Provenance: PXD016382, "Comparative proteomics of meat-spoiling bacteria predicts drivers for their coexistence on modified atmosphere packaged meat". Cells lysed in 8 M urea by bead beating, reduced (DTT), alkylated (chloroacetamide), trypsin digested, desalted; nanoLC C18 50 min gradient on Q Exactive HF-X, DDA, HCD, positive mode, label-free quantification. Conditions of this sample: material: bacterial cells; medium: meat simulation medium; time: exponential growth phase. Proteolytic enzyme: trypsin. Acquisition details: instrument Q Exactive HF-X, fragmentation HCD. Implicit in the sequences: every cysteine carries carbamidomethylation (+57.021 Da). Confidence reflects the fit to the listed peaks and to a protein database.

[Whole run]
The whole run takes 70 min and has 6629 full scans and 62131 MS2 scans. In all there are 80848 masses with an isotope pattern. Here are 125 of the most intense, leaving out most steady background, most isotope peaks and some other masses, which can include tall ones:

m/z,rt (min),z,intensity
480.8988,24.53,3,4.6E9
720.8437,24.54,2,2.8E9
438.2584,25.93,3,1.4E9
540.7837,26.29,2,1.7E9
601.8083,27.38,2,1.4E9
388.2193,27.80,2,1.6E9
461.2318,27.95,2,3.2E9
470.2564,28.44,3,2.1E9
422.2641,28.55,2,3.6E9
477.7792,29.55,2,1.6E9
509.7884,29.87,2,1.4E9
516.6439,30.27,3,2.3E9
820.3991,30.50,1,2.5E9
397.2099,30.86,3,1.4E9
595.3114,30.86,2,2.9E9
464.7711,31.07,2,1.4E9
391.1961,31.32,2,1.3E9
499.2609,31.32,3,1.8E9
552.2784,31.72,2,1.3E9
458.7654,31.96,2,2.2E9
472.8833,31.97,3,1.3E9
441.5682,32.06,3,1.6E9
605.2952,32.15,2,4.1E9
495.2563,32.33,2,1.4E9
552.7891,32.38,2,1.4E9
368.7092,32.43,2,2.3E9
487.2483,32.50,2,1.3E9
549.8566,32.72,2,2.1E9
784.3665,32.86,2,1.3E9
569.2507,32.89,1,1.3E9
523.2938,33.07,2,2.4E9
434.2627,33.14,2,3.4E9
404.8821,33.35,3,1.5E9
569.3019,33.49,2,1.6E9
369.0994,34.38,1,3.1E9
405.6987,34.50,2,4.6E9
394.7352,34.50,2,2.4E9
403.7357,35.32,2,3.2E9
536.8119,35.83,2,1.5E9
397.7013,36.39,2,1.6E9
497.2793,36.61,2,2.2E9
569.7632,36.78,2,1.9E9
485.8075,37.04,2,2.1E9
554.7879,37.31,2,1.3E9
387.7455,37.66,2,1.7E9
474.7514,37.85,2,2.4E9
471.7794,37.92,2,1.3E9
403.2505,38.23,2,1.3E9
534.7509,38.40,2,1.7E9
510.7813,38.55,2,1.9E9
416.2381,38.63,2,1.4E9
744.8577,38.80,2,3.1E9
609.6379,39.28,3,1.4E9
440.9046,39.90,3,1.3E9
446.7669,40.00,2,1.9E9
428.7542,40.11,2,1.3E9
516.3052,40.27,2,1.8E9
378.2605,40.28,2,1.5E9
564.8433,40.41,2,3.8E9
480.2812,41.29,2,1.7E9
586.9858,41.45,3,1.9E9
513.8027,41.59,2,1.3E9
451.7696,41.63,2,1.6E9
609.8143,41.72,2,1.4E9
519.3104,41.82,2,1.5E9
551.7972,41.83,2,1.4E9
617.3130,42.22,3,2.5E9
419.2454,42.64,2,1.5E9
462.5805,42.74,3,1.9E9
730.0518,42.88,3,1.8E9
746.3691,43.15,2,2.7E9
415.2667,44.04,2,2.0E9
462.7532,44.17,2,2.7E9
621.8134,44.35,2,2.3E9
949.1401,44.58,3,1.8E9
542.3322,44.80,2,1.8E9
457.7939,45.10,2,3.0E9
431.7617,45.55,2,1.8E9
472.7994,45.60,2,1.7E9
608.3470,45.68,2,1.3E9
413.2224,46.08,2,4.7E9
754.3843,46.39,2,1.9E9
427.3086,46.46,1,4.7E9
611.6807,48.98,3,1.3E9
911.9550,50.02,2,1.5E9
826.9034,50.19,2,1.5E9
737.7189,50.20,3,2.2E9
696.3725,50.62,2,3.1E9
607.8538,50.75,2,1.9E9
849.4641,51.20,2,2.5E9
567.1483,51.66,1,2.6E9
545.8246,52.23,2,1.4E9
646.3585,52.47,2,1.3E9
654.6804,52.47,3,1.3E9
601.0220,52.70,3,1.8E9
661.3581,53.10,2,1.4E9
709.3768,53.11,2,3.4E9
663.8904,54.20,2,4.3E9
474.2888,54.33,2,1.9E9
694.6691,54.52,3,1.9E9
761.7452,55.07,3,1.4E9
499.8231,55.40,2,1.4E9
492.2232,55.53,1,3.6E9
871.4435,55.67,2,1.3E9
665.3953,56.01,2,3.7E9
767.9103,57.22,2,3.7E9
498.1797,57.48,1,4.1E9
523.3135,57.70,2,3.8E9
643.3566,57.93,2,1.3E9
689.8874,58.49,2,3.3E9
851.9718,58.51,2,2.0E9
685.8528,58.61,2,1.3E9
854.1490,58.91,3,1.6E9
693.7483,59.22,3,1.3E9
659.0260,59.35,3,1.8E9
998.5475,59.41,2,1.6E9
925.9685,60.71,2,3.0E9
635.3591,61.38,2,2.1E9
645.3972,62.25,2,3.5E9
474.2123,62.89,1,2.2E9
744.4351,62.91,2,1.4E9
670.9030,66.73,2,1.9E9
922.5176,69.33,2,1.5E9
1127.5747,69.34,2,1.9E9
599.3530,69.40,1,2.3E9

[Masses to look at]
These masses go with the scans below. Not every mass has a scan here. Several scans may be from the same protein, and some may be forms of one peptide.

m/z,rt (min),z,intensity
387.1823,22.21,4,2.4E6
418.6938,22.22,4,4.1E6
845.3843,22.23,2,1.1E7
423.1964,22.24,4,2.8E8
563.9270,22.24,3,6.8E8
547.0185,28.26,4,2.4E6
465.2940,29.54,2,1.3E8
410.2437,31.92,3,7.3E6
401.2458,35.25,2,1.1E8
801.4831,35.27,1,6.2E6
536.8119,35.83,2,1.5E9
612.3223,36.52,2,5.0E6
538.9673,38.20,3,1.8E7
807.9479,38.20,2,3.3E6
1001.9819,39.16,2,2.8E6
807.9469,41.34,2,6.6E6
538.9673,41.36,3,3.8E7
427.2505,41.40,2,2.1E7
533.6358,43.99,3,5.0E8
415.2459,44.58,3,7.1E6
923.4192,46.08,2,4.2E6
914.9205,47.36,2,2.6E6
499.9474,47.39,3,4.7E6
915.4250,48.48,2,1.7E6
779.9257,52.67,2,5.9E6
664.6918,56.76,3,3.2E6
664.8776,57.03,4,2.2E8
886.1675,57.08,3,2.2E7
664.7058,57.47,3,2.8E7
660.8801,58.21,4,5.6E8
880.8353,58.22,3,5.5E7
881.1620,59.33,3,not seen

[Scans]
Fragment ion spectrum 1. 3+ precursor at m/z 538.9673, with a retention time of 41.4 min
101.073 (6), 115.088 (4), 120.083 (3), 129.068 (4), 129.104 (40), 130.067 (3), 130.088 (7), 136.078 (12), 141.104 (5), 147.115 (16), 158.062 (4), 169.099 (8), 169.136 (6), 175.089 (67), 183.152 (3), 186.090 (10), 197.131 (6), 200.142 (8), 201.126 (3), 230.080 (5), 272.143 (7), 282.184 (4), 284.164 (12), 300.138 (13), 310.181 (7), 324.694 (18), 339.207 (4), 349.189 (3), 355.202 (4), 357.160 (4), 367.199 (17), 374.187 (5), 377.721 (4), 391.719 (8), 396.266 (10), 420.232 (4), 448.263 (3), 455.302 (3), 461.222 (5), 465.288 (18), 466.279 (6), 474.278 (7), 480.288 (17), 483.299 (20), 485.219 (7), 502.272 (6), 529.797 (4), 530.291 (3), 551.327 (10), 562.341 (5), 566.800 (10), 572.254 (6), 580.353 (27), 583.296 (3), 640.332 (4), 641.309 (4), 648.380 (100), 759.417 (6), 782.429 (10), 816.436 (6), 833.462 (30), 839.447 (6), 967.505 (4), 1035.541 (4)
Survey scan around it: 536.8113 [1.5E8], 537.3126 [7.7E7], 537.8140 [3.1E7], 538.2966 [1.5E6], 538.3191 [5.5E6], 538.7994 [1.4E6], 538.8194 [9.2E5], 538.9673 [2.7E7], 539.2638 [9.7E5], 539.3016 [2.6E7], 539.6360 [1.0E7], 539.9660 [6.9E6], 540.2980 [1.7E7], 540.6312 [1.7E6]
Fragment annotation: 101.073 immonium Q, 129.104 y1-H2O, 130.088 y1-NH3, 136.078 immonium Y, 141.104 internal AP-CO, 147.115 y1, 169.099 internal AP, 169.136 internal PV-CO, 186.090 internal GQ, 197.131 internal PV, 200.142 b2, 272.143 internal PW(+15.99)-CO, 282.184 internal PAL, 284.164 internal PVS, 300.138 internal PW(+15.99), 310.181 y2, 324.694 y6^2+, 339.207 internal PALG, 349.189 y3-H2O, 355.202 internal APVS, 357.160 internal PW(+15.99)G, 367.199 y3, 391.719 b7^2+, 396.266 b4, 420.232 b8^2+, 455.302 a5, 465.288 b5-H2O, 480.288 y4, 483.299 b5, 485.219 internal PW(+15.99)GQ, 502.272 internal PALGY, 551.327 y5, 562.341 b6-H2O, 566.800 y10^2+, 580.353 b6, 583.296 internal PVSPW(+15.99), 648.380 y6, 759.417 y7-NH3, 782.429 b7, 816.436 y8-NH3, 833.462 y8, 839.447 b8, 967.505 b9, 1035.541 y9
Best match: KAPVSPW(+15.99)GQPALGYK - 90%

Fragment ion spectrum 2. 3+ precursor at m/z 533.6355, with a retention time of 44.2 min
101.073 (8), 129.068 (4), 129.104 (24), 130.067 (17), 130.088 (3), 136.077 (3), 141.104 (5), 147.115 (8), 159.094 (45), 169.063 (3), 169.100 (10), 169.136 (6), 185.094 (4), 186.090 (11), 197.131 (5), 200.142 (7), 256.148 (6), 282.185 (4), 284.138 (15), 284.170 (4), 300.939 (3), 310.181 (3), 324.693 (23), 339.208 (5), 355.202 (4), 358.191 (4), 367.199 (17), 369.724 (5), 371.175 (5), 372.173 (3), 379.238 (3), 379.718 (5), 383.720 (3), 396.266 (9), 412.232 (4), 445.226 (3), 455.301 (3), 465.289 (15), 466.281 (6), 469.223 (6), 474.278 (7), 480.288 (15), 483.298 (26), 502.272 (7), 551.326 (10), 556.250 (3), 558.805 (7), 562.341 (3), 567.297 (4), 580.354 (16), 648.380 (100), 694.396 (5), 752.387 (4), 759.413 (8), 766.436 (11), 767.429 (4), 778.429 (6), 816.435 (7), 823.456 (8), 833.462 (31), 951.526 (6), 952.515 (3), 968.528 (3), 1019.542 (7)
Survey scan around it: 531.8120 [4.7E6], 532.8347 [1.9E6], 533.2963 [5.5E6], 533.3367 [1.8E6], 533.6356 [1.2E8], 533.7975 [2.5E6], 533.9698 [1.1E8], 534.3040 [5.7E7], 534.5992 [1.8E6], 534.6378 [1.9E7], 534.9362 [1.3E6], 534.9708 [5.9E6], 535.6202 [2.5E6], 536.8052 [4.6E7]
Compared with scan 1, this peptide measures about 16.00 Da lighter. The peaks in common include scan 1's y1, y2, y3, y4, y5, y6, y6^2+ and y8. Shifted by that mass, divided by the ion's charge: scan 1's b7 to 766.436, b7^2+ to 383.720, b8 to 823.456, b8^2+ to 412.232, y9 to 1019.542.
Fragment annotation: 101.073 immonium Q, 129.104 y1-H2O, 130.088 y1-NH3, 136.077 immonium Y, 141.104 internal AP-CO, 147.115 y1, 159.094 immonium W, 169.100 internal AP, 169.136 internal PV-CO, 185.094 internal SP, 186.090 internal GQ, 197.131 internal PV, 200.142 b2, 282.185 internal PAL, 310.181 y2, 324.693 y6^2+, 339.208 internal PALG, 355.202 internal APVS, 367.199 y3, 371.175 internal SPW, 372.173 internal WGQ, 379.238 b4-NH3, 383.720 b7^2+, 396.266 b4, 412.232 b8^2+, 455.301 a5, 465.289 b5-H2O, 469.223 internal PWGQ, 480.288 y4, 483.298 b5, 502.272 internal PALGY, 551.326 y5, 558.805 y10^2+, 562.341 b6-H2O, 567.297 internal PVSPW, 580.354 b6, 648.380 y6, 759.413 y7-NH3, 766.436 b7, 816.435 y8-NH3, 823.456 b8, 833.462 y8, 1019.542 y9
Best match: KAPVSPWGQPALGYK - 99%

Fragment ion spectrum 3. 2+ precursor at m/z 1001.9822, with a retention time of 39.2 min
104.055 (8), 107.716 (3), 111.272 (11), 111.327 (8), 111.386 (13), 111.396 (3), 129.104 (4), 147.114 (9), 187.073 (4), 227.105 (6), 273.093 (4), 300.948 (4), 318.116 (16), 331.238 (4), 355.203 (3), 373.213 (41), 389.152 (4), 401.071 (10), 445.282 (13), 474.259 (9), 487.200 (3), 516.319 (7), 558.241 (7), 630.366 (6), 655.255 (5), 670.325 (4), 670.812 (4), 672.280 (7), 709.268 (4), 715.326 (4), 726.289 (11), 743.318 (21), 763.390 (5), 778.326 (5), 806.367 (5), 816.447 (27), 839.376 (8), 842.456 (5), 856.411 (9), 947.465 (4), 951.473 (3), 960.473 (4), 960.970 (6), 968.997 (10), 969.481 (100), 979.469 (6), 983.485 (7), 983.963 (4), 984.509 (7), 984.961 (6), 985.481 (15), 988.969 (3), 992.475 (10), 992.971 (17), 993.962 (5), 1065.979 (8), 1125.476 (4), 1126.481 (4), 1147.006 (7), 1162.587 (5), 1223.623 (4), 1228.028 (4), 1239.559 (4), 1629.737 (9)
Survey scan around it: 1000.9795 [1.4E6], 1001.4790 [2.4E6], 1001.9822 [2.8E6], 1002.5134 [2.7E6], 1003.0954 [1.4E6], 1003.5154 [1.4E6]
Fragment annotation: 104.055 immonium M, 129.104 y1-H2O, 147.114 y1, 355.203 y3-H2O, 373.213 y3, 474.259 y4, 763.390 y7, 778.326 b7, 806.367 b15-NH3^2+, 992.475 precursor-NH3^2+, 992.971 precursor-NH3^2+ 13C, 1125.476 b10, 1126.481 b10 13C, 1223.623 y11
Best match: RNM(+15.99)TGSDFAEITSTTPEK with an M+2 precursor - 85%

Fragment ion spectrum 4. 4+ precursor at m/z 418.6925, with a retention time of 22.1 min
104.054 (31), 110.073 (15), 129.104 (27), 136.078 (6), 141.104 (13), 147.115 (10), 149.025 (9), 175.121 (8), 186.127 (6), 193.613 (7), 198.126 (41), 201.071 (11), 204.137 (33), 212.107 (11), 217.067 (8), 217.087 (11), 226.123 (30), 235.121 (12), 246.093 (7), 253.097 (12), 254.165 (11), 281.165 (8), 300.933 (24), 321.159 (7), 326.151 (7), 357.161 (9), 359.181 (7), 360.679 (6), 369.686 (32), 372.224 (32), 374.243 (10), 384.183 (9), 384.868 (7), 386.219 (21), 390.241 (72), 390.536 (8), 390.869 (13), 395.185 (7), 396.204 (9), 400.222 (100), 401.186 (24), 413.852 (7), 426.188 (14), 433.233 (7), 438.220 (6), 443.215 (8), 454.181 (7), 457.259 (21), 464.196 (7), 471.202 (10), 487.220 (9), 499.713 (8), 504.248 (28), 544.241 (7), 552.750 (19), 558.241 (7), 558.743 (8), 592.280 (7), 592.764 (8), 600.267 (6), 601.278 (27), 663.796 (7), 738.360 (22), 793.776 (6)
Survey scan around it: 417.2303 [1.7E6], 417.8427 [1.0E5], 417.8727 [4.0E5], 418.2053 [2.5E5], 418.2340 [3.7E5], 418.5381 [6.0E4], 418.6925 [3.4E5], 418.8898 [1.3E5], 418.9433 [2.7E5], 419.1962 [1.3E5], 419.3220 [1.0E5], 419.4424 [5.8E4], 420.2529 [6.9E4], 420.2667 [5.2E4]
Fragment annotation: 104.054 immonium M, 110.073 immonium H, 129.104 y1-H2O, 147.115 y1, 186.127 y2-H2O, 198.126 a3, 204.137 y2, 226.123 b3, 321.159 y7^2+, 326.151 internal NPN, 357.161 b4, 360.679 y8-H2O^2+, 369.686 y8^2+, 401.186 y12^3+, 438.220 y9^2+, 443.215 a5, 454.181 b5-NH3, 464.196 internal PNDH, 471.202 b5, 487.220 y6-NH3, 504.248 y6, 544.241 y11-NH3^2+, 552.750 y11^2+, 592.280 y12-H2O^2+, 592.764 y12-NH3^2+, 601.278 y12^2+, 738.360 y8
Best match: GS(-18.01)VMNPNDHPHGGGEGK - 80%

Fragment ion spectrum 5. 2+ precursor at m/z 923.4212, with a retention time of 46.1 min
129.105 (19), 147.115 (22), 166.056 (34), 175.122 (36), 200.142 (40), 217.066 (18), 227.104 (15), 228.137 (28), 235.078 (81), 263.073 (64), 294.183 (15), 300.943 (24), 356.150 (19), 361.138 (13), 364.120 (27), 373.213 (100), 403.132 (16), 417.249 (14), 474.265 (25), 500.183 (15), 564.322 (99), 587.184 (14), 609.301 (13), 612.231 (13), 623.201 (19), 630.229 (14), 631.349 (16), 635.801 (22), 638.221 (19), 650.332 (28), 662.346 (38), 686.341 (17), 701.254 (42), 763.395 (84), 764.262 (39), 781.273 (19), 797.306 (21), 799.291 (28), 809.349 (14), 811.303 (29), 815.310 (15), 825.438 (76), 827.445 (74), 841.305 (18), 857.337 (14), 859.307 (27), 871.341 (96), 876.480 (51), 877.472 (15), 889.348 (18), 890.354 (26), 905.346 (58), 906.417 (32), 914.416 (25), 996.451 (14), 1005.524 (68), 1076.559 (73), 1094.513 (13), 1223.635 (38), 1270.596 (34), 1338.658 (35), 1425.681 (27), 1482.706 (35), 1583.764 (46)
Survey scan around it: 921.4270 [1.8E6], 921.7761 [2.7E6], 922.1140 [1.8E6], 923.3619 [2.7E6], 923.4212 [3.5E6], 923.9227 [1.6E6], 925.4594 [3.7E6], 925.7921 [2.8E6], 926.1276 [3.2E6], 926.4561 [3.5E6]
Fragment annotation: 129.105 y1-H2O, 147.115 y1, 227.104 internal PE, 235.078 a2, 263.073 b2, 361.138 internal TGSD, 364.120 b3, 373.213 y3, 403.132 b4-H2O, 474.265 y4, 623.201 b6, 662.346 y6, 763.395 y7, 841.305 b8, 876.480 y8, 914.416 precursor-H2O^2+, 1005.524 y9, 1076.559 y10, 1223.635 y11, 1338.658 y12, 1425.681 y13, 1482.706 y14, 1583.764 y15
Best match: N(+0.98)M(+15.99)TGSDFAEITSTTPEK - 99%

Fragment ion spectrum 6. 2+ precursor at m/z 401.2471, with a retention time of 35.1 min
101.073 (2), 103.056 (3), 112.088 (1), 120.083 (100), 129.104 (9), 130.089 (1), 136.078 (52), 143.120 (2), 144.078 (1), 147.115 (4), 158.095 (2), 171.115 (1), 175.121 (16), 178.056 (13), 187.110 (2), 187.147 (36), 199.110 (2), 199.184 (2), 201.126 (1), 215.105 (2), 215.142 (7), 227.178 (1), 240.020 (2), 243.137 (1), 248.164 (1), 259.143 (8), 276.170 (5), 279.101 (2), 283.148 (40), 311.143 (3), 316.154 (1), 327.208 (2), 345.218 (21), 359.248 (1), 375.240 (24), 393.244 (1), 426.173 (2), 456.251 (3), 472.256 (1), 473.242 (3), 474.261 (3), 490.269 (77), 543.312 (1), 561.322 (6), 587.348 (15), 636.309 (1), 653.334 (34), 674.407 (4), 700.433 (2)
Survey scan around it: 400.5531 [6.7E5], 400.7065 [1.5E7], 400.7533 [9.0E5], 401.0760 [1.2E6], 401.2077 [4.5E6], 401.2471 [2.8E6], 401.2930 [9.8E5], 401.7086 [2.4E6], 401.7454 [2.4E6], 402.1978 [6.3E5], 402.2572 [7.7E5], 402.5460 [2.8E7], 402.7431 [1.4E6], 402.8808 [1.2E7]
Fragment annotation: 129.104 y1-H2O, 130.089 y1-NH3, 147.115 y1, 187.147 a2, 215.142 b2, 248.164 y2, 327.208 y3-H2O, 345.218 y3, 456.251 y4-H2O, 474.261 y4, 587.348 y5, 700.433 y6
Best match: TLLEPTK - 99%

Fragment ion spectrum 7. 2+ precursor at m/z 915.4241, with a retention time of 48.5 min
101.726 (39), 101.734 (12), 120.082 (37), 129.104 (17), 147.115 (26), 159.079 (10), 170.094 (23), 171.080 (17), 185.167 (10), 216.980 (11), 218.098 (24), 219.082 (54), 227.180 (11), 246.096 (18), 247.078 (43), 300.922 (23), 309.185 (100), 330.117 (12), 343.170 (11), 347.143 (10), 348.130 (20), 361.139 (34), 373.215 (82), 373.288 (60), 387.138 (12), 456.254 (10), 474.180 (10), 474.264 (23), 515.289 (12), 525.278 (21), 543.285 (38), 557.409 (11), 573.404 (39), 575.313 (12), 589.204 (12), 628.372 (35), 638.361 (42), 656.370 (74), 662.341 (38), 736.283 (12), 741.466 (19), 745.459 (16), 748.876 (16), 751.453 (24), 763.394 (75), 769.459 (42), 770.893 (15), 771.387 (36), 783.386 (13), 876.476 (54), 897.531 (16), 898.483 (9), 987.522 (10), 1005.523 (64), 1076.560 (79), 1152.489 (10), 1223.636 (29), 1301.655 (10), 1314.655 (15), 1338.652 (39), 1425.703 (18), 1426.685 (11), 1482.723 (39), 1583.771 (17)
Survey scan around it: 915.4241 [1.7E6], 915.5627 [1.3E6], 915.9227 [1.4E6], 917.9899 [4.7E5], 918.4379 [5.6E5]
Compared with scan 5, this peptide measures about 15.99 Da lighter. Shared peaks include that scan's y8, y9, y10, y11, y12, y13, y14 and y15. Shifted by that mass: that scan's b2 to 247.078, b3 to 348.130.
Fragment annotation: 120.082 immonium F, 129.104 y1-H2O, 147.115 y1, 159.079 internal TG, 219.082 a2, 247.078 b2, 330.117 b3-H2O, 348.130 b3, 361.139 internal TGSD, 373.215 y3, 387.138 b4-H2O, 456.254 y4-H2O, 474.180 b5-H2O, 474.264 y4, 575.313 y5, 589.204 b6-H2O, 662.341 y6, 736.283 b7-H2O, 763.394 y7, 783.386 y15-H2O^2+, 876.476 y8, 987.522 y9-H2O, 1005.523 y9, 1076.560 y10, 1223.636 y11, 1338.652 y12, 1425.703 y13, 1482.723 y14, 1583.771 y15
Best match: N(+0.98)MTGSDFAEITSTTPEK - 95%

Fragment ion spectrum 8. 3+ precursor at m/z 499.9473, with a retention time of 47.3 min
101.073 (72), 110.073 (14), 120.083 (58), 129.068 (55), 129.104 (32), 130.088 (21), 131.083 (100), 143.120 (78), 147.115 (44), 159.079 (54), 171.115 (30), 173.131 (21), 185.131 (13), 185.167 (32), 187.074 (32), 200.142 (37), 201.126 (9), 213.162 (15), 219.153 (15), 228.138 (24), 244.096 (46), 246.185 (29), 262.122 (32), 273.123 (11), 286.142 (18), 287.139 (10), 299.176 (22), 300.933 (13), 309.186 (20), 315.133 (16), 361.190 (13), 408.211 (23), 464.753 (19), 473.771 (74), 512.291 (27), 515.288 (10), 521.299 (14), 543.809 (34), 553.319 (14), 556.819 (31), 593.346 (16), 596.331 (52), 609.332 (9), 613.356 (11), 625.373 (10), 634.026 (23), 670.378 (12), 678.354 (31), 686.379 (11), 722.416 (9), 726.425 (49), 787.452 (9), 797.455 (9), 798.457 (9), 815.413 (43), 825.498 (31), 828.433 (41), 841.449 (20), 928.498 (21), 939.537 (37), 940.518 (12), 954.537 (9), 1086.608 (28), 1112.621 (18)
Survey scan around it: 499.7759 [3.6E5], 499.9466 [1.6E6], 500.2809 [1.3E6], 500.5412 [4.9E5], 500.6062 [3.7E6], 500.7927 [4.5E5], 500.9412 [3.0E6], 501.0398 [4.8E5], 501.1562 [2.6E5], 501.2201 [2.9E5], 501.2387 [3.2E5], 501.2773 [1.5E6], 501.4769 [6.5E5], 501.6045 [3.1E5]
Fragment annotation: 110.073 immonium H, 129.104 y1-H2O, 130.088 y1-NH3, 131.083 a2, 147.115 y1, 159.079 b2, 273.123 b3, 299.176 internal ANI, 408.211 y7^2+, 464.753 y8^2+, 512.291 y9-H2O^2+, 515.288 y5, 521.299 y9^2+, 556.819 y10^2+, 613.356 y11^2+, 670.378 y12^2+, 678.354 y6, 815.413 y7, 928.498 y8, 1112.621 y10
Best match: SANIALIHYTD(-18.01)GIK - 45%; SANIALIHYT(-18.01)DGIK - 40%
The fragments leave the site open.

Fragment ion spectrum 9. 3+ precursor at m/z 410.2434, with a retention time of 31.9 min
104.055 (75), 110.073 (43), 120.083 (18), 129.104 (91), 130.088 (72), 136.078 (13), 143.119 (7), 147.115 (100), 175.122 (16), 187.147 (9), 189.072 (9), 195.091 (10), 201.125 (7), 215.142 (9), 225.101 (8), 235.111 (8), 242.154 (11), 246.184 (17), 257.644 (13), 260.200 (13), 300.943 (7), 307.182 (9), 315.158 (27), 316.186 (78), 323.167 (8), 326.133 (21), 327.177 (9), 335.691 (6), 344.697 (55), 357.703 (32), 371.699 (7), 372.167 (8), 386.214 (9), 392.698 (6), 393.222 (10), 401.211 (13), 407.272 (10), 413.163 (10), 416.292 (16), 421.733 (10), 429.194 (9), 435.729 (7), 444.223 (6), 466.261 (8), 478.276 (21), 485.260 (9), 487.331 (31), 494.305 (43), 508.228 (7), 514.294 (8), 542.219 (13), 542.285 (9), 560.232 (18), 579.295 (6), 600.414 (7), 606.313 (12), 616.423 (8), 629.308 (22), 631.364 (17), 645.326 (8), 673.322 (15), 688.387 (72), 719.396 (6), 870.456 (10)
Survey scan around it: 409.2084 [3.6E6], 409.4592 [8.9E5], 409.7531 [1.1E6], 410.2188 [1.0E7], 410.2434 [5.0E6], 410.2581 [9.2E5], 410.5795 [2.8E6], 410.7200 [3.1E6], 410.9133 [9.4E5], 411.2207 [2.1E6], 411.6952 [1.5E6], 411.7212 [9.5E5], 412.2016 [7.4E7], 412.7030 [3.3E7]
Fragment annotation: 129.104 y1-H2O, 130.088 y1-NH3, 147.115 y1, 242.154 internal IAG, 246.184 y2, 257.644 b4^2+, 315.158 b5^2+, 371.699 b6^2+, 416.292 y4, 435.729 b8^2+, 487.331 y5, 600.414 y6, 629.308 b5, 870.456 b8
Best match: RNKDDIAGIVK - 99%
Likely co-fragmented peptide: MGHSFLK [z=2] - 189.072 b2, 260.200 y2, 326.133 b3, 407.272 y3, 413.163 b4, 494.305 y4, 560.232 b5, 631.364 y5, 673.322 b6, 688.387 y6

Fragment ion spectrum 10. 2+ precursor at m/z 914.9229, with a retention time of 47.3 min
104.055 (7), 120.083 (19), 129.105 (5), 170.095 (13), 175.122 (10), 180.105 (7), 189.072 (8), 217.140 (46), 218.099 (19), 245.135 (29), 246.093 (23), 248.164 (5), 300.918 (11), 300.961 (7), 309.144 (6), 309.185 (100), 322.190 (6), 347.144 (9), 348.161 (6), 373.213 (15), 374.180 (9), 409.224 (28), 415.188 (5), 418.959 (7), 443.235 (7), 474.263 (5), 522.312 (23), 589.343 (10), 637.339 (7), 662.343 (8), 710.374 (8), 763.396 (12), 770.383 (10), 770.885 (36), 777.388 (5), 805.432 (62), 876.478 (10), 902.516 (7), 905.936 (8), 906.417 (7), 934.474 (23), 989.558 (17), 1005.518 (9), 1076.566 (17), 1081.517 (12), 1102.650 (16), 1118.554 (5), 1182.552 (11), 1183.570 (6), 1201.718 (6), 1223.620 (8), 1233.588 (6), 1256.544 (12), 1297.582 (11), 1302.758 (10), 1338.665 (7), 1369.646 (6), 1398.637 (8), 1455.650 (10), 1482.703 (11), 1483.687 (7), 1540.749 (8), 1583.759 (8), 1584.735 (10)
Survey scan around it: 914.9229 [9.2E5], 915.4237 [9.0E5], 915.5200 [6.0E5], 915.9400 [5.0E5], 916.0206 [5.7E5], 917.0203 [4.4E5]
Against scan 7, this peptide measures about 1.00 Da lighter. Recurring here: that scan's y7, y8, y9, y10, y11, y12, y14 and y15.
Fragment annotation: 104.055 immonium M, 120.083 immonium F, 129.105 y1-H2O, 218.099 a2, 246.093 b2, 347.144 b3, 348.161 internal FAE, 373.213 y3, 474.263 y4, 662.343 y6, 763.396 y7, 876.478 y8, 905.936 precursor-H2O^2+, 906.417 precursor-NH3^2+, 1005.518 y9, 1076.566 y10, 1223.620 y11, 1338.665 y12, 1482.703 y14, 1583.759 y15
Best match: NMTGSDFAEITSTTPEK - 90%
Likely co-fragmented peptide: AVDELTVISGQKPMITK [z=2] - 248.164 y2, 415.188 b4, 589.343 y5, 989.558 y9, 1201.718 y11, 1302.758 y12

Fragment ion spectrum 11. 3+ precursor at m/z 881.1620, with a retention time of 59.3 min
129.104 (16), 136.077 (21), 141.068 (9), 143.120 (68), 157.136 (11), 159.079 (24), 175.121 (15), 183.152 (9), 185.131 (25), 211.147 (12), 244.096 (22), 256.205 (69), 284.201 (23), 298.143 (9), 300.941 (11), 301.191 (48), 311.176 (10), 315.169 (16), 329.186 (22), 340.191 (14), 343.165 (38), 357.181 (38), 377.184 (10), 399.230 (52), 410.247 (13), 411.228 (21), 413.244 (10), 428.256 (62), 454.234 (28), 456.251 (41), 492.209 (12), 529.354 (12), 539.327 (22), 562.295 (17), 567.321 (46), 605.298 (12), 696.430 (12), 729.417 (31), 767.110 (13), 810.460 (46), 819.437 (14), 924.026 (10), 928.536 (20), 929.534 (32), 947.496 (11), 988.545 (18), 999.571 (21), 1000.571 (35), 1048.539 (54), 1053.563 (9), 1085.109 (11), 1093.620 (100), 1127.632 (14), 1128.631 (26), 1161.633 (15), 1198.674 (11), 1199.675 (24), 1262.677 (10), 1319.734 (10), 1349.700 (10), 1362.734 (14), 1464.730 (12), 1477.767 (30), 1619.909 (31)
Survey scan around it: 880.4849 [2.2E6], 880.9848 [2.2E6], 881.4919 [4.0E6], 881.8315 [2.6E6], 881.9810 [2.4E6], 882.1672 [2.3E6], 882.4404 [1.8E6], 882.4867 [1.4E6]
Fragment annotation: 129.104 a2, 244.096 internal GN(+0.98)A, 301.191 y3, 315.169 a4, 340.191 internal PLE, 343.165 b4, 357.181 internal LEN, 428.256 a5, 454.234 internal PLEN, 456.251 b5, 567.321 internal PLENI, 810.460 y15^2+, 924.026 y17^2+, 988.545 y18^2+, 1053.563 y9, 1085.109 y20-NH3^2+, 1093.620 y20^2+, 1619.909 y15
Best match: VGN(+0.98)ALPLENIPVGTVIHNIEMKPGK - 85%

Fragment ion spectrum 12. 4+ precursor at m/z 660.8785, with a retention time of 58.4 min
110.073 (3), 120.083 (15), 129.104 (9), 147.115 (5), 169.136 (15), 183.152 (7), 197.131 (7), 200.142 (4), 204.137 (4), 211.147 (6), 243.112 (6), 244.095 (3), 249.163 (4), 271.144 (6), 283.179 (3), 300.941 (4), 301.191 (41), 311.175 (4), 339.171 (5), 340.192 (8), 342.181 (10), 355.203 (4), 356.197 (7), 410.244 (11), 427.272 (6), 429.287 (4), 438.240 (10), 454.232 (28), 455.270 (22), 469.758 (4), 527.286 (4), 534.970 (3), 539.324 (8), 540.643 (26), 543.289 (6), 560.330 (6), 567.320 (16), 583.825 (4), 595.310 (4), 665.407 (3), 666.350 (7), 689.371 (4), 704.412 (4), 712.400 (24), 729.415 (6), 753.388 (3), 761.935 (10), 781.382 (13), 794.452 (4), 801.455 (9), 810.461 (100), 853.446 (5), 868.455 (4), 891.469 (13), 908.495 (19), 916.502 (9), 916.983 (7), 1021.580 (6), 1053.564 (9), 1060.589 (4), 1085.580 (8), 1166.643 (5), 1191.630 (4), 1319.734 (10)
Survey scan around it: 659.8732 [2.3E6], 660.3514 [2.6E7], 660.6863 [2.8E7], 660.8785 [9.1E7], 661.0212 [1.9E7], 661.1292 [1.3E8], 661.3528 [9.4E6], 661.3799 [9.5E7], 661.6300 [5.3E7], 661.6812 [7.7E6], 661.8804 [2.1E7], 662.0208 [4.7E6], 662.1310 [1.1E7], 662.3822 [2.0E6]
Relative to scan 11, the neutral mass is about 0.98 Da lighter. Recurring here: scan 11's y3, y9 and y15^2+. Moved by the same mass: scan 11's b4 to 342.181, b5 to 455.270.
Fragment annotation: 110.073 immonium H, 129.104 a2, 147.115 y1, 169.136 internal PV-CO, 183.152 internal LP-CO, 197.131 internal PV, 204.137 y2, 211.147 internal LP, 243.112 internal GNA, 244.095 internal EN, 271.144 b3, 283.179 y3-H2O, 301.191 y3, 340.192 internal PLE, 342.181 b4, 355.203 internal PVGT, 356.197 internal GNAL, 427.272 a5, 429.287 y4, 438.240 b5-NH3, 454.232 internal PLEN, 455.270 b5, 527.286 y9^2+, 540.643 y15^3+, 560.330 y5, 567.320 internal PLENI, 583.825 y10^2+, 665.407 b7, 689.371 y6, 712.400 y13^2+, 729.415 y20^3+, 761.935 y14^2+, 794.452 b8, 801.455 y15-H2O^2+, 810.461 y15^2+, 891.469 b9-NH3, 908.495 b9, 916.502 y8, 1021.580 b10, 1053.564 y9, 1166.643 y10
Best match: VGNALPLENIPVGTVIHNIEMKPGK - 99%

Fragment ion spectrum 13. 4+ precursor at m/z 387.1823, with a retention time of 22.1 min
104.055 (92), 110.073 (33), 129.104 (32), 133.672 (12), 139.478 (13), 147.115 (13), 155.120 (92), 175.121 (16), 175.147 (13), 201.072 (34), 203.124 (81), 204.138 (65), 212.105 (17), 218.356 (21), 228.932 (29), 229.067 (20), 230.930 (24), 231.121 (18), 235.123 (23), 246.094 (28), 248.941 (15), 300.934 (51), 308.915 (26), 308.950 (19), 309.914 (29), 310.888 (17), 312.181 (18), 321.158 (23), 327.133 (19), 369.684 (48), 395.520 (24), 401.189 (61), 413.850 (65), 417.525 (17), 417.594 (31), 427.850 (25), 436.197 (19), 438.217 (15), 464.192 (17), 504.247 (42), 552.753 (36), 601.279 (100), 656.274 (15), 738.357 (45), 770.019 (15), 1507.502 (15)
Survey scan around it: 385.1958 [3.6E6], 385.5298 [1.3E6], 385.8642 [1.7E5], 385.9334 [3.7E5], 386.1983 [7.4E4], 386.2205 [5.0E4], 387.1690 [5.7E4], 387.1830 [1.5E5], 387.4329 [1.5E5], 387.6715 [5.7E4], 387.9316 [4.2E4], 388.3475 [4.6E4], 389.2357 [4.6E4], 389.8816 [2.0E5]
Fragment annotation: 104.055 immonium M, 110.073 immonium H, 129.104 y1-H2O, 147.115 y1, 203.124 a2, 204.138 y2, 212.105 internal NP, 231.121 b2, 235.123 internal HP, 246.094 internal MN, 321.158 y7^2+, 327.133 internal PND, 369.684 y8^2+, 401.189 y12^3+, 438.217 y9^2+, 464.192 internal PNDH, 504.247 y6, 552.753 y11^2+, 601.279 y12^2+, 738.357 y8
Best match: VMNPNDHPHGGGEGK - 99%

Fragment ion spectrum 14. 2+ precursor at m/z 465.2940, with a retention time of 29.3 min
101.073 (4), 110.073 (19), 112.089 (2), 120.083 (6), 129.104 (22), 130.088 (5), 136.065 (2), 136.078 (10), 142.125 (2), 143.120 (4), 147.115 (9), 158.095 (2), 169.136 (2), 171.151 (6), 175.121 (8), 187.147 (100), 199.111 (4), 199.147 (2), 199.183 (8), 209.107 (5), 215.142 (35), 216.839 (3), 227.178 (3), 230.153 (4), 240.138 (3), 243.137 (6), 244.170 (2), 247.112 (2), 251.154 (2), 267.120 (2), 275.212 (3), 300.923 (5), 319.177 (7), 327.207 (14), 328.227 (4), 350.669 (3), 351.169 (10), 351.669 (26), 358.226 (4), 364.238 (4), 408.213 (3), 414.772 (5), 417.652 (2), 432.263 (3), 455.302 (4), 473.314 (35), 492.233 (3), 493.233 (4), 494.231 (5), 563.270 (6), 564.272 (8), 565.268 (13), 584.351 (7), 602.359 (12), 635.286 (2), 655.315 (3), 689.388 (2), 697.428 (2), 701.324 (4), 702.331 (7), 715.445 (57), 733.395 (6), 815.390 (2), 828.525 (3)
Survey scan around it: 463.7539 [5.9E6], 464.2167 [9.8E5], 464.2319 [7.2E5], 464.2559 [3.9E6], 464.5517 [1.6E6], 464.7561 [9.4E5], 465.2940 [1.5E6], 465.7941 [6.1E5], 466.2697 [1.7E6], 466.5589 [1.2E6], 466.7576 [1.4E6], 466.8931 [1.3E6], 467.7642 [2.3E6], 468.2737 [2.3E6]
Compared with scan 6, this peptide measures about 128.09 Da heavier. The peaks in common include that scan's b2 and y1. Shifted by that mass: scan 6's y3 to 473.314 (y4 here), y4 to 602.359 (y5 here), y5 to 715.445 (y6 here), y6 to 828.525 (y7 here).
Fragment annotation: 129.104 y1-H2O, 130.088 y1-NH3, 147.115 y1, 187.147 a2, 199.111 internal PT, 199.183 internal LL-CO, 215.142 b2, 227.178 internal LL, 230.153 internal TK, 243.137 internal LE, 275.212 y2, 327.207 internal PTK, 328.227 b3, 358.226 y6^2+, 414.772 y7^2+, 455.302 y4-H2O, 473.314 y4, 584.351 y5-H2O, 602.359 y5, 697.428 y6-H2O, 715.445 y6, 828.525 y7
Best match: TLLEPTKK - 99%

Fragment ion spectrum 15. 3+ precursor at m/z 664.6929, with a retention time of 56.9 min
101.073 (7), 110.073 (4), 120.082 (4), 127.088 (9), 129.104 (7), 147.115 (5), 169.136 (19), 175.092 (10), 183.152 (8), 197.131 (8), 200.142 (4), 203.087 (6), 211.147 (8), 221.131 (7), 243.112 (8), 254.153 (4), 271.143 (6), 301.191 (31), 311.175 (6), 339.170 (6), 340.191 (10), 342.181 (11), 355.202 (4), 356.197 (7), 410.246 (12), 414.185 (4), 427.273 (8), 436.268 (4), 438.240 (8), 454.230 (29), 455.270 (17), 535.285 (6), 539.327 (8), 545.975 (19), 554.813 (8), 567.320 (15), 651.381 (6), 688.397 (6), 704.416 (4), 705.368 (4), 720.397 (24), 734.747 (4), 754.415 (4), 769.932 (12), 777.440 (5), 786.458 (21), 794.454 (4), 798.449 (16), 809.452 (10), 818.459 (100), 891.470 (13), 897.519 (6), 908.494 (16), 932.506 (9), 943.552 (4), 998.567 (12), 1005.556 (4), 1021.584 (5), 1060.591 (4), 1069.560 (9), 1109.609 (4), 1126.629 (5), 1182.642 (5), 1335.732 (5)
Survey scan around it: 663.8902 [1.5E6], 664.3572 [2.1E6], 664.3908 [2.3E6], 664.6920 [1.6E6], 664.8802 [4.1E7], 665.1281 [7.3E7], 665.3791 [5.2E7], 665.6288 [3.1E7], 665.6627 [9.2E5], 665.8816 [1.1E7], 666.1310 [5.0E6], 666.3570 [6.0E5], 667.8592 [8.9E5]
Fragment annotation: 110.073 immonium H, 129.104 y1-H2O, 147.115 y1, 254.153 internal PVG, 301.191 y3, 339.170 b3-H2O, 355.202 internal PVGT, 454.230 b4, 535.285 y9^2+, 545.975 y15^3+, 688.397 y13-CH4SO^2+, 705.368 y6, 720.397 y13^2+, 769.932 y14^2+, 809.452 y15-H2O^2+, 818.459 y7, 932.506 y8, 1005.556 y9-CH4SO, 1060.591 b10, 1069.560 y9, 1182.642 y10
Best match: ENIPVGTVIHNIEM(+15.99)KPGK - 90%

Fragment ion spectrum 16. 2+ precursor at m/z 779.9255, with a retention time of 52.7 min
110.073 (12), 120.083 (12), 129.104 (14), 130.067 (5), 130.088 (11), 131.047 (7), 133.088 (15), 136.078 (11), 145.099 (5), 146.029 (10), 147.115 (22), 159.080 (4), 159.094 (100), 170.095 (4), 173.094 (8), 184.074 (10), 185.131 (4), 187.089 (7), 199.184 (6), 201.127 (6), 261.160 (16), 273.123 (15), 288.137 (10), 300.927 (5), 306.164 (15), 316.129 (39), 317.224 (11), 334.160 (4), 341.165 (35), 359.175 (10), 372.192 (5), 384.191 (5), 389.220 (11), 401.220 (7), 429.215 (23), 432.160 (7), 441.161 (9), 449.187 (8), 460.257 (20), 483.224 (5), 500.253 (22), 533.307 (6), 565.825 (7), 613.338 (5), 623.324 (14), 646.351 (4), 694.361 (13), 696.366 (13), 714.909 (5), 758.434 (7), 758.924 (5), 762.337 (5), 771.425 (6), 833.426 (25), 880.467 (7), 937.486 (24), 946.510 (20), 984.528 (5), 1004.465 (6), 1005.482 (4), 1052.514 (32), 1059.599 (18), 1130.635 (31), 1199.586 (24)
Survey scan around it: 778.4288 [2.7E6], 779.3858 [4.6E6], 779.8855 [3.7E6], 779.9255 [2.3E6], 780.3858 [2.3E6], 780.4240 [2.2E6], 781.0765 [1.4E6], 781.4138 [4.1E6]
Fragment annotation: 110.073 immonium H, 129.104 y1-H2O, 130.088 y1-NH3, 131.047 b1, 136.078 immonium Y, 147.115 y1, 184.074 b2-H2O, 288.137 a3, 316.129 b3, 317.224 y3, 401.220 a4, 429.215 b4, 483.224 b5-NH3, 500.253 b5, 565.825 y10^2+, 613.338 b6, 696.366 y6, 714.909 y13^2+, 833.426 y7, 946.510 y8, 1059.599 y9, 1130.635 y10
Best match: (+43.01)-SANIALIHYTDGIK - 90%

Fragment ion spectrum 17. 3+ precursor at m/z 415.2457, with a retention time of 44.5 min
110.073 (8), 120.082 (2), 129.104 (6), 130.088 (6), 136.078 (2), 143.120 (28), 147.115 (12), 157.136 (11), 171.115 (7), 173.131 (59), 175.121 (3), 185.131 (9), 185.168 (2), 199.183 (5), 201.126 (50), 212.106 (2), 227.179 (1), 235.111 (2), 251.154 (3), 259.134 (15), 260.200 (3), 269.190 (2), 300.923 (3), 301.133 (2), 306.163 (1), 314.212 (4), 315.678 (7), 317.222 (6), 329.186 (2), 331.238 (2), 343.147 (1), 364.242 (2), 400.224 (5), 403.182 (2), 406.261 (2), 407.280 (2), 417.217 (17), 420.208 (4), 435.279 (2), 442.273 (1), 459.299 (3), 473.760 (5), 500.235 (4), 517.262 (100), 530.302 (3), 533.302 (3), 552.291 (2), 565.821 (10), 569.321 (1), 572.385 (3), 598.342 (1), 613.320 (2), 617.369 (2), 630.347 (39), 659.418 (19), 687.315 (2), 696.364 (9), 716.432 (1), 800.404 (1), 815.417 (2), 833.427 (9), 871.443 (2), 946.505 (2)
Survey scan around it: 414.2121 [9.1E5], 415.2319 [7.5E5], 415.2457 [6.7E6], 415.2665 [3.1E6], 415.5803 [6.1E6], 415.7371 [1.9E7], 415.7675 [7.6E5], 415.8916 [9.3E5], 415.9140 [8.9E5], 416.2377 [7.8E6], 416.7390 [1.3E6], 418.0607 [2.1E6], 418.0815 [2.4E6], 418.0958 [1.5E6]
Compared with scan 16, this peptide measures about 315.12 Da lighter. Recurring here: scan 16's y1, y3, y6, y7, y8 and y10^2+. Shifted by that mass: scan 16's b5 to 185.131 (b2 here).
Fragment annotation: 110.073 immonium H, 129.104 y1-H2O, 130.088 y1-NH3, 136.078 immonium Y, 147.115 y1, 157.136 a2, 185.131 b2, 260.200 y2, 317.222 y3, 364.242 internal LIH, 417.217 y7^2+, 435.279 internal ALIH, 473.760 y8^2+, 530.302 y9^2+, 533.302 y5, 565.821 y10^2+, 696.364 y6, 815.417 y7-H2O, 833.427 y7, 946.505 y8
Best match: IALIHYTDGIK - 99%

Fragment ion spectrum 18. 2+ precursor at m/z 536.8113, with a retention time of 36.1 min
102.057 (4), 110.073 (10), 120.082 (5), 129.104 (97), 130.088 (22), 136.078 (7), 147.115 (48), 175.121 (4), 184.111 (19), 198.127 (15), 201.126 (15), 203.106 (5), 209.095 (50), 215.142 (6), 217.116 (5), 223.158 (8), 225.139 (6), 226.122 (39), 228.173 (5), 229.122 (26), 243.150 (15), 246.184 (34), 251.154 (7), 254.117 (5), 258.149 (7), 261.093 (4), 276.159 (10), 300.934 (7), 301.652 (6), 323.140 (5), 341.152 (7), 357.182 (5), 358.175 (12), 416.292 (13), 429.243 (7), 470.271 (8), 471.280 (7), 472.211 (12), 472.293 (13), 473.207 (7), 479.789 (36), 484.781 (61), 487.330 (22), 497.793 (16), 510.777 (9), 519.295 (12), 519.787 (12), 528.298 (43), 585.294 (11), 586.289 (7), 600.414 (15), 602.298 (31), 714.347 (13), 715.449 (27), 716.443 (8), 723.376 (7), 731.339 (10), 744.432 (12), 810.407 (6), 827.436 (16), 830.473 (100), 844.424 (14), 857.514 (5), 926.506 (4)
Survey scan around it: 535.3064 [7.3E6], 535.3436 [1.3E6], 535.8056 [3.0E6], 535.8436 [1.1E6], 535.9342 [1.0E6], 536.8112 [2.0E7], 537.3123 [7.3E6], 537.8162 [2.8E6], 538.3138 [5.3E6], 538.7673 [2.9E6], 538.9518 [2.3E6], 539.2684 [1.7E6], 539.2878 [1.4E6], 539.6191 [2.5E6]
Compared with scan 9, the neutral mass is about 156.10 Da lighter. The peaks in common include that scan's y1, y2, y4, y5 and y6. Moved by the same mass: scan 9's b5 to 473.207 (b4 here), b8 to 714.347 (b7 here).
Fragment annotation: 129.104 y1-H2O, 130.088 y1-NH3, 147.115 y1, 201.126 internal DI-CO, 225.139 b2-H2O, 226.122 b2-NH3, 228.173 y2-H2O, 229.122 internal DI, 243.150 b2, 246.184 y2, 341.152 b3-NH3, 357.182 internal DIAG, 358.175 b3, 416.292 y4, 471.280 y9-NH3^2+, 473.207 b4, 479.789 y9^2+, 487.330 y5, 528.298 precursor-NH3^2+, 586.289 b5, 600.414 y6, 714.347 b7, 715.449 y7, 810.407 b8-NH3, 827.436 b8, 830.473 y8, 926.506 b9
Best match: NKDDIAGIVK - 99%

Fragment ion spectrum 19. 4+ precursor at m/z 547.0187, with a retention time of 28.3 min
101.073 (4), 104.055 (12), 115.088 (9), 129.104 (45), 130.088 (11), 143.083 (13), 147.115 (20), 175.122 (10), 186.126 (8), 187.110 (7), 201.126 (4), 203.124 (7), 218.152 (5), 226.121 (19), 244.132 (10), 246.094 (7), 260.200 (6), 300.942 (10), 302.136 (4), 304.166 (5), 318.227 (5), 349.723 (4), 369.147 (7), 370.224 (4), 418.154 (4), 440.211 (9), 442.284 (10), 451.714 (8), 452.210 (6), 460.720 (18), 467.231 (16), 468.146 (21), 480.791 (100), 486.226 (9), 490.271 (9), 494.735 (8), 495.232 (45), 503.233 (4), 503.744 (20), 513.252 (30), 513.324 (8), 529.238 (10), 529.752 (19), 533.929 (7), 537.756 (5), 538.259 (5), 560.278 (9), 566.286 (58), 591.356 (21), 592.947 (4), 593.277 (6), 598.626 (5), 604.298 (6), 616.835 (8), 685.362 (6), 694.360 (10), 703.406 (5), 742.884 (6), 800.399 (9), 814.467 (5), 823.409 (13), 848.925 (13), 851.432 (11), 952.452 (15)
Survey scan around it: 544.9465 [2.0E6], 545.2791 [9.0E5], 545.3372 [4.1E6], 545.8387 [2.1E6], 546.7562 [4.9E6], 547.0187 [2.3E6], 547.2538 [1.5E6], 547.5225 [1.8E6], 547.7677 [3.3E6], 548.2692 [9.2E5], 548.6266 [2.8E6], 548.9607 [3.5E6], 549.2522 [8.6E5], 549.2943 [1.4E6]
Fragment annotation: 104.055 immonium M, 175.122 y1, 226.121 b3-H2O, 244.132 b3, 349.723 y7^2+, 442.284 y4, 513.324 y5, 533.929 y16^3+, 566.286 y17^3+, 604.298 y18^3+, 616.835 y13^2+, 685.362 y14^2+, 742.884 y15^2+, 800.399 y16^2+, 848.925 y17^2+
Best match: GSVMNPN(+0.98)DHPHGGGEGKAPIGR - 95%

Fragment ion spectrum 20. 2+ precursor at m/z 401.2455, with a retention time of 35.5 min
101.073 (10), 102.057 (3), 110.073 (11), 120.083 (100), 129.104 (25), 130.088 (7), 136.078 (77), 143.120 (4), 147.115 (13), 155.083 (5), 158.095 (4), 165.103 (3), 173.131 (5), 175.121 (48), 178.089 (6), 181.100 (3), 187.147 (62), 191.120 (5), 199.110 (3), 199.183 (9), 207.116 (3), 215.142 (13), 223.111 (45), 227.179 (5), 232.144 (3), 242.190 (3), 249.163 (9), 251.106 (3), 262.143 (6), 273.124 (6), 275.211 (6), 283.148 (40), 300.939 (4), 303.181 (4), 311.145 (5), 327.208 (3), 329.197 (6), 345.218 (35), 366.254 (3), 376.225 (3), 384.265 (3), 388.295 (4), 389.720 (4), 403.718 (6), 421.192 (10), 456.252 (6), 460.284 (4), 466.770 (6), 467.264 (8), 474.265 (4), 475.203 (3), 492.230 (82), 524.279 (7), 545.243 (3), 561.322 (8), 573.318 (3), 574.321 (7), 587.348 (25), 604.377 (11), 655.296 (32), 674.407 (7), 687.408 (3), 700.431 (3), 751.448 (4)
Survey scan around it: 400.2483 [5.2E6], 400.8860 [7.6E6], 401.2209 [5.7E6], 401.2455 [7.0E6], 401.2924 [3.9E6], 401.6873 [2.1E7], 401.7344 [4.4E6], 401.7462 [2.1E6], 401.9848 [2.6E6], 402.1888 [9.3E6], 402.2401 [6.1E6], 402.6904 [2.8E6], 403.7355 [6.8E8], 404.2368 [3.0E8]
Same precursor as scan 6 and at about the same time. The peaks in common include that scan's b2, y1, y3, y4, y5 and y6.
Fragment annotation: 102.057 immonium E, 129.104 y1-H2O, 130.088 y1-NH3, 147.115 y1, 187.147 a2, 215.142 b2, 327.208 y3-H2O, 345.218 y3, 456.252 y4-H2O, 474.265 y4, 587.348 y5, 700.431 y6
Best match: TLLEPTK - 99%

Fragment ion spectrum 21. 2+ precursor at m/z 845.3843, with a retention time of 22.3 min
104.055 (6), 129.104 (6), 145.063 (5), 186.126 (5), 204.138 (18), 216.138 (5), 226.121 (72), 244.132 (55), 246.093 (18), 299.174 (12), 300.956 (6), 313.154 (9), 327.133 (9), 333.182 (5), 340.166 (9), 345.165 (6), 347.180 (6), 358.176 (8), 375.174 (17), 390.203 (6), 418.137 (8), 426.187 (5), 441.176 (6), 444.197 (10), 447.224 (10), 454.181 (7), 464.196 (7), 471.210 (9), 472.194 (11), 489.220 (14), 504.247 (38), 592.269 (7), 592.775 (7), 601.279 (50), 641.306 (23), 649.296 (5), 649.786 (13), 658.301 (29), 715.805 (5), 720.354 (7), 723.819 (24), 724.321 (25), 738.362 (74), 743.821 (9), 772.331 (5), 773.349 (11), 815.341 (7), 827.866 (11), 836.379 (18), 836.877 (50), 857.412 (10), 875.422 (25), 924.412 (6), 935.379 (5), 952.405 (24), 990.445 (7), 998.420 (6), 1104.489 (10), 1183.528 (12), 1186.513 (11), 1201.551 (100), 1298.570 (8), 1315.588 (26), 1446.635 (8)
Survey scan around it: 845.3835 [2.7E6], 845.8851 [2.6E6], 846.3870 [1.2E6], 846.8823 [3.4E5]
Against scan 13, the neutral mass is about 144.05 Da heavier. The two peak together, so the shorter may have broken off the longer in the ion source. The peaks in common include scan 13's y2, y6, y8 and y12^2+. Shifted by that mass: that scan's b2 to 375.174 (b4 here).
Fragment annotation: 104.055 immonium M, 129.104 y1-H2O, 145.063 b2, 186.126 y2-H2O, 204.138 y2, 216.138 a3, 226.121 b3-H2O, 244.132 b3, 246.093 internal MN, 327.133 internal PND, 333.182 y3, 345.165 internal VMN, 347.180 a4, 375.174 b4, 390.203 y4, 441.176 internal NPND, 447.224 y5, 464.196 internal PNDH, 471.210 b5-H2O, 472.194 b5-NH3, 489.220 b5, 504.247 y6, 592.269 y12-H2O^2+, 592.775 y12-H2O^2+ 13C, 601.279 y12^2+, 641.306 y7, 649.296 y13-H2O^2+, 649.786 y13-NH3^2+, 658.301 y13^2+, 720.354 y8-H2O, 723.819 y14^2+, 724.321 y14^2+ 13C, 738.362 y8, 743.821 b15^2+, 772.331 b16^2+, 773.349 y15^2+, 815.341 b8, 836.379 precursor-H2O^2+, 836.877 precursor-NH3^2+, 857.412 y9-H2O, 875.422 y9, 924.412 a9, 935.379 b9-NH3, 952.405 b9, 990.445 y10, 1104.489 y11, 1183.528 y12-H2O, 1186.513 b11, 1201.551 y12, 1298.570 y13-NH3, 1315.588 y13, 1446.635 y14
Best match: GSVMNPNDHPHGGGEGK - 99%

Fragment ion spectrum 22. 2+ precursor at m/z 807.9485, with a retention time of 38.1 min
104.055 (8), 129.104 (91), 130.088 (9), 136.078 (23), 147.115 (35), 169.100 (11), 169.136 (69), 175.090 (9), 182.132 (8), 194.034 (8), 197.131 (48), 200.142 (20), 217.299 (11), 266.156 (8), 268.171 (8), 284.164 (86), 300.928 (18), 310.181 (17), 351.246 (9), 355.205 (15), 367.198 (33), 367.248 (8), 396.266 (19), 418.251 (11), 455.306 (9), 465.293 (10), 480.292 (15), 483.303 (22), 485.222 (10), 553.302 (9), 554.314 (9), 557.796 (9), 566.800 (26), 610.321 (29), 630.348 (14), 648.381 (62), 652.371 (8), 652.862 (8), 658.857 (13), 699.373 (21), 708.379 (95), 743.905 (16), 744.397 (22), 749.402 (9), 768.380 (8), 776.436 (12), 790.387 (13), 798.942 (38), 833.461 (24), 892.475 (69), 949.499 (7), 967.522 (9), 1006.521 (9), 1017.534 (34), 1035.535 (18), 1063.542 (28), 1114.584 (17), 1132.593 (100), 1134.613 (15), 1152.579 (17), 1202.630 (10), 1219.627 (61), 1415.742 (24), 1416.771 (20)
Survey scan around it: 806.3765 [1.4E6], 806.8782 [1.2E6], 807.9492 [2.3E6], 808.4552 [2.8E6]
Same neutral mass as scan 1, at another charge, but 3 min earlier. The peaks in common include scan 1's y1, y2, y3, y4, y6, y8, y9 and y10^2+.
Fragment annotation: 129.104 y1-H2O, 130.088 y1-NH3, 136.078 immonium Y, 147.115 y1, 169.100 internal AP, 169.136 internal PV-CO, 182.132 b2-H2O, 197.131 internal PV, 200.142 b2, 268.171 internal APV, 284.164 internal PVS, 310.181 y2, 367.198 y3, 396.266 b4, 455.306 a5, 465.293 b5-H2O, 480.292 y4, 483.303 b5, 485.222 internal PW(+15.99)GQ, 566.800 y10^2+, 610.321 y11^2+, 648.381 y6, 699.373 y13-H2O^2+, 708.379 y13^2+, 743.905 y14^2+, 776.436 y7, 798.942 precursor-H2O^2+, 833.461 y8, 949.499 b9-H2O, 967.522 b9, 1035.535 y9, 1132.593 y10, 1219.627 y11, 1415.742 y13
Best match: KAPVSPW(+15.99)GQPALGYK - 90%

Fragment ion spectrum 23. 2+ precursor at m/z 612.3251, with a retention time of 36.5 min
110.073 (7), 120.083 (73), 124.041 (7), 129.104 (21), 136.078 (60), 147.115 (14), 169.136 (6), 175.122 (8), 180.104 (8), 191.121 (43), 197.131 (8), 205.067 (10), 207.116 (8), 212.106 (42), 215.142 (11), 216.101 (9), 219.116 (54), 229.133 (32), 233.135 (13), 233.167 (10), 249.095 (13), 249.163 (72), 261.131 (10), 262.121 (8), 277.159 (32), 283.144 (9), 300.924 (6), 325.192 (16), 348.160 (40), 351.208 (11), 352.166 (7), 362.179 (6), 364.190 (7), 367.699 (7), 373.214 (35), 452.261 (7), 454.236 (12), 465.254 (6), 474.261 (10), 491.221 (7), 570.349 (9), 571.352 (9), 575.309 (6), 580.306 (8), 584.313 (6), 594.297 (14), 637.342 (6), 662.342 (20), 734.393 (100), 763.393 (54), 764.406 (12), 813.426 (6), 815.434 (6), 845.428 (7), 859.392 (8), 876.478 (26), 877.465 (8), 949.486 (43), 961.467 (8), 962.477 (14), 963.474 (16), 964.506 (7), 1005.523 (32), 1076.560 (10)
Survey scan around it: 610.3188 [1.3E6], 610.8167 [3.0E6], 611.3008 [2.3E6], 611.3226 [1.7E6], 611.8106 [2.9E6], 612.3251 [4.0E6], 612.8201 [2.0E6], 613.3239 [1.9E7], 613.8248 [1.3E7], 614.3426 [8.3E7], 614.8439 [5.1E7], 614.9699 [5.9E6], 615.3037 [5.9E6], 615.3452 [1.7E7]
Relative to scan 10, the neutral mass is about 605.20 Da lighter. Recurring here: scan 10's y3, y4, y6, y7, y8, y9 and y10.
Fragment annotation: 120.083 immonium F, 129.104 y1-H2O, 147.115 y1, 191.121 a2, 219.116 b2, 348.160 b3, 373.214 y3, 474.261 y4, 575.309 y5, 662.342 y6, 763.393 y7, 876.478 y8, 1005.523 y9, 1076.560 y10
Best match: FAEITSTTPEK - 90%

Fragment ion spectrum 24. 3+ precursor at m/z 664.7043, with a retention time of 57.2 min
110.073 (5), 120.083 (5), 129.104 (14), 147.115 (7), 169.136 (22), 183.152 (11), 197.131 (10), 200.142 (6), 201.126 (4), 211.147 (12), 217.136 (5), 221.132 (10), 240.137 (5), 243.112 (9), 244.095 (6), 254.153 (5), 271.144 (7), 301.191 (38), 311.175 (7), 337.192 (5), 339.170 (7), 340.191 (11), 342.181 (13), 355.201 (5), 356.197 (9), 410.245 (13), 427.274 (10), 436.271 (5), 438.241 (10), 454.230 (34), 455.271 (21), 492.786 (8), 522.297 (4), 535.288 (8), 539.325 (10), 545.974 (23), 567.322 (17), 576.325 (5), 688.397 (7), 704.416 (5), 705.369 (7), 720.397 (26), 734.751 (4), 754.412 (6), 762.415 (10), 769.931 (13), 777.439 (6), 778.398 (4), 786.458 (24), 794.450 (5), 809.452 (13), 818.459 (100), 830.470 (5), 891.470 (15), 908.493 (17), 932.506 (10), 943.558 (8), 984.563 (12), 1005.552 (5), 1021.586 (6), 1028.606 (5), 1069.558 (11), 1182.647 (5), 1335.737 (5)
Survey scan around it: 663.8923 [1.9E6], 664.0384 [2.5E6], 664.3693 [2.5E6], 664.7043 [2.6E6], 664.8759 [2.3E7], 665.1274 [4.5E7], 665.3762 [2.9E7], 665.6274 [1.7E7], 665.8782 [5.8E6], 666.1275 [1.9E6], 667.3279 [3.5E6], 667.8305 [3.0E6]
The same precursor as scan 15 and at about the same time. Recurring here: that scan's y7, y8, y9, y9^2+, y10, y13^2+, y14^2+ and y15^3+.
Fragment annotation: 110.073 immonium H, 129.104 y1-H2O, 147.115 y1, 244.095 b2, 254.153 internal PVG, 301.191 y3, 339.170 b3-H2O, 355.201 internal PVGT, 454.230 b4, 535.288 y9^2+, 545.974 y15^3+, 576.325 y5, 688.397 y13-CH4SO^2+, 705.369 y6, 720.397 y13^2+, 769.931 y14^2+, 809.452 y15-H2O^2+, 818.459 y7, 932.506 y8, 1069.558 y9, 1182.647 y10
Best match: ENIPVGTVIHNIEM(+15.99)KPGK - 99%

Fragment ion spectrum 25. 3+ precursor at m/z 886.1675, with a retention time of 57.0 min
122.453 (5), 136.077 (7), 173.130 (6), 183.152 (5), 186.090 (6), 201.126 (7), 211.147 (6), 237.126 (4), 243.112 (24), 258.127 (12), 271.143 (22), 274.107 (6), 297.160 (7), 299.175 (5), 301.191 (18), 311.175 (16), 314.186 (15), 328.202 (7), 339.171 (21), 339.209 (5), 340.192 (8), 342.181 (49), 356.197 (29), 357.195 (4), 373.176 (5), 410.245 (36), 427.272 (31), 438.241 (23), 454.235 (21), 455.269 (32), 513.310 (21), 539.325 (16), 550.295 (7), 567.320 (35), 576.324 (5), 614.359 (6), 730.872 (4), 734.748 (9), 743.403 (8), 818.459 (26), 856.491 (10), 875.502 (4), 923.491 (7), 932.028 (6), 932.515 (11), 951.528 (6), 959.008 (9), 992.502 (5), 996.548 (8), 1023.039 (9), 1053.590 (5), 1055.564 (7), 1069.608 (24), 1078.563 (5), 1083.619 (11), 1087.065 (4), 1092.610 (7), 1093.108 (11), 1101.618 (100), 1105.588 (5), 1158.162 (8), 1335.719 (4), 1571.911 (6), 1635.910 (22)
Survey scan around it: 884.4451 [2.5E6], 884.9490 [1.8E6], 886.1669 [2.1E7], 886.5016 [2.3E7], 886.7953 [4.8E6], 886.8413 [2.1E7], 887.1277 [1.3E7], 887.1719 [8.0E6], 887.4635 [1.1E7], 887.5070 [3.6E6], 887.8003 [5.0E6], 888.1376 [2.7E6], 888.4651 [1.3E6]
Relative to scan 12, this peptide measures about 16.00 Da heavier. The peaks in common include that scan's b3, b4, b5 and y3. Moved by the same mass: scan 12's y5 to 576.324.
Fragment annotation: 243.112 internal GNA, 271.143 b3, 299.175 internal NAL, 301.191 y3, 314.186 a4, 340.192 internal PLE, 342.181 b4, 356.197 internal GNAL, 427.272 a5, 438.241 b5-NH3, 454.235 internal PLEN, 455.269 b5, 567.320 internal PLENI, 576.324 y5, 818.459 y7, 932.028 y17^2+, 996.548 y18^2+, 1092.610 y20-H2O^2+, 1093.108 y20-NH3^2+, 1101.618 y20^2+, 1105.588 b21-H2O^2+, 1158.162 y21^2+, 1571.911 y15-CH4SO, 1635.910 y15
Best match: VGNALPLENIPVGTVIHNIEM(+15.99)KPGK - 90%

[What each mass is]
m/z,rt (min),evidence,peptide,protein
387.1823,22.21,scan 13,VMNPNDHPHGGGEGK,rplB
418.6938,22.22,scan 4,GS(-18.01)VMNPNDHPHGGGEGK (uncertain),"rplB, if the peptide is right"
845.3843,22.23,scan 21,GSVMNPNDHPHGGGEGK,rplB
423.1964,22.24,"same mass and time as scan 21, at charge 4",GSVMNPNDHPHGGGEGK,rplB
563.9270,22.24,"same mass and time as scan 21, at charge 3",GSVMNPNDHPHGGGEGK,rplB
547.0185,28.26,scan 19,GSVMNPN(+0.98)DHPHGGGEGKAPIGR,rplB
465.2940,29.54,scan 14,TLLEPTKK,rplB
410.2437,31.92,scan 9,RNKDDIAGIVK,rplB
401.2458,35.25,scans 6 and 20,TLLEPTK,rplB
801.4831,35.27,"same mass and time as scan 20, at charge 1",TLLEPTK,rplB
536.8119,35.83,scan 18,NKDDIAGIVK,rplB
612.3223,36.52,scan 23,FAEITSTTPEK,rplB
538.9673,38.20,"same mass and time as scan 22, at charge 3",KAPVSPW(+15.99)GQPALGYK,rplB
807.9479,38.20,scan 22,KAPVSPW(+15.99)GQPALGYK,rplB
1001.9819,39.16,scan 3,RNM(+15.99)TGSDFAEITSTTPEK with an M+2 precursor,rplB
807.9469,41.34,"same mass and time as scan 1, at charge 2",KAPVSPW(+15.99)GQPALGYK,rplB
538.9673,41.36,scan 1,KAPVSPW(+15.99)GQPALGYK,rplB
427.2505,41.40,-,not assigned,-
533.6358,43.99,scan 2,KAPVSPWGQPALGYK,rplB
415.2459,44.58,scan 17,IALIHYTDGIK,rplB
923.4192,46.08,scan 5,N(+0.98)M(+15.99)TGSDFAEITSTTPEK,rplB
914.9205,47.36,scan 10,NMTGSDFAEITSTTPEK,rplB
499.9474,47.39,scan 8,SANIALIHYTD(-18.01)GIK (site uncertain),rplB
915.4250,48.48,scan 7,N(+0.98)MTGSDFAEITSTTPEK,rplB
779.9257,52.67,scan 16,(+43.01)-SANIALIHYTDGIK,rplB
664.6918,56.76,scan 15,ENIPVGTVIHNIEM(+15.99)KPGK,rplB
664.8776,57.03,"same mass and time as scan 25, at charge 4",VGNALPLENIPVGTVIHNIEM(+15.99)KPGK,rplB
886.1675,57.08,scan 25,VGNALPLENIPVGTVIHNIEM(+15.99)KPGK,rplB
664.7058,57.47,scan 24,ENIPVGTVIHNIEM(+15.99)KPGK,rplB
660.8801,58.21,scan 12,VGNALPLENIPVGTVIHNIEMKPGK,rplB
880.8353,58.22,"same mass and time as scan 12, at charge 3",VGNALPLENIPVGTVIHNIEMKPGK,rplB
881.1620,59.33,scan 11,VGN(+0.98)ALPLENIPVGTVIHNIEMKPGK,rplB

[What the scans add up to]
- Scans 1, 2, 3, 5, 6, 7, 8, 9, 10, 11, 12, 13, 14, 15, 16, 17, 18, 19, 20, 21, 22, 23, 24 and 25: 15 peptides of Large ribosomal subunit protein uL2 (rplB, A0AAW9JSH4). These scans cover residues 14-39, 69-79, 88-101, 126-150 and 222-258 of its 277 residues. Scan 4 may belong here too.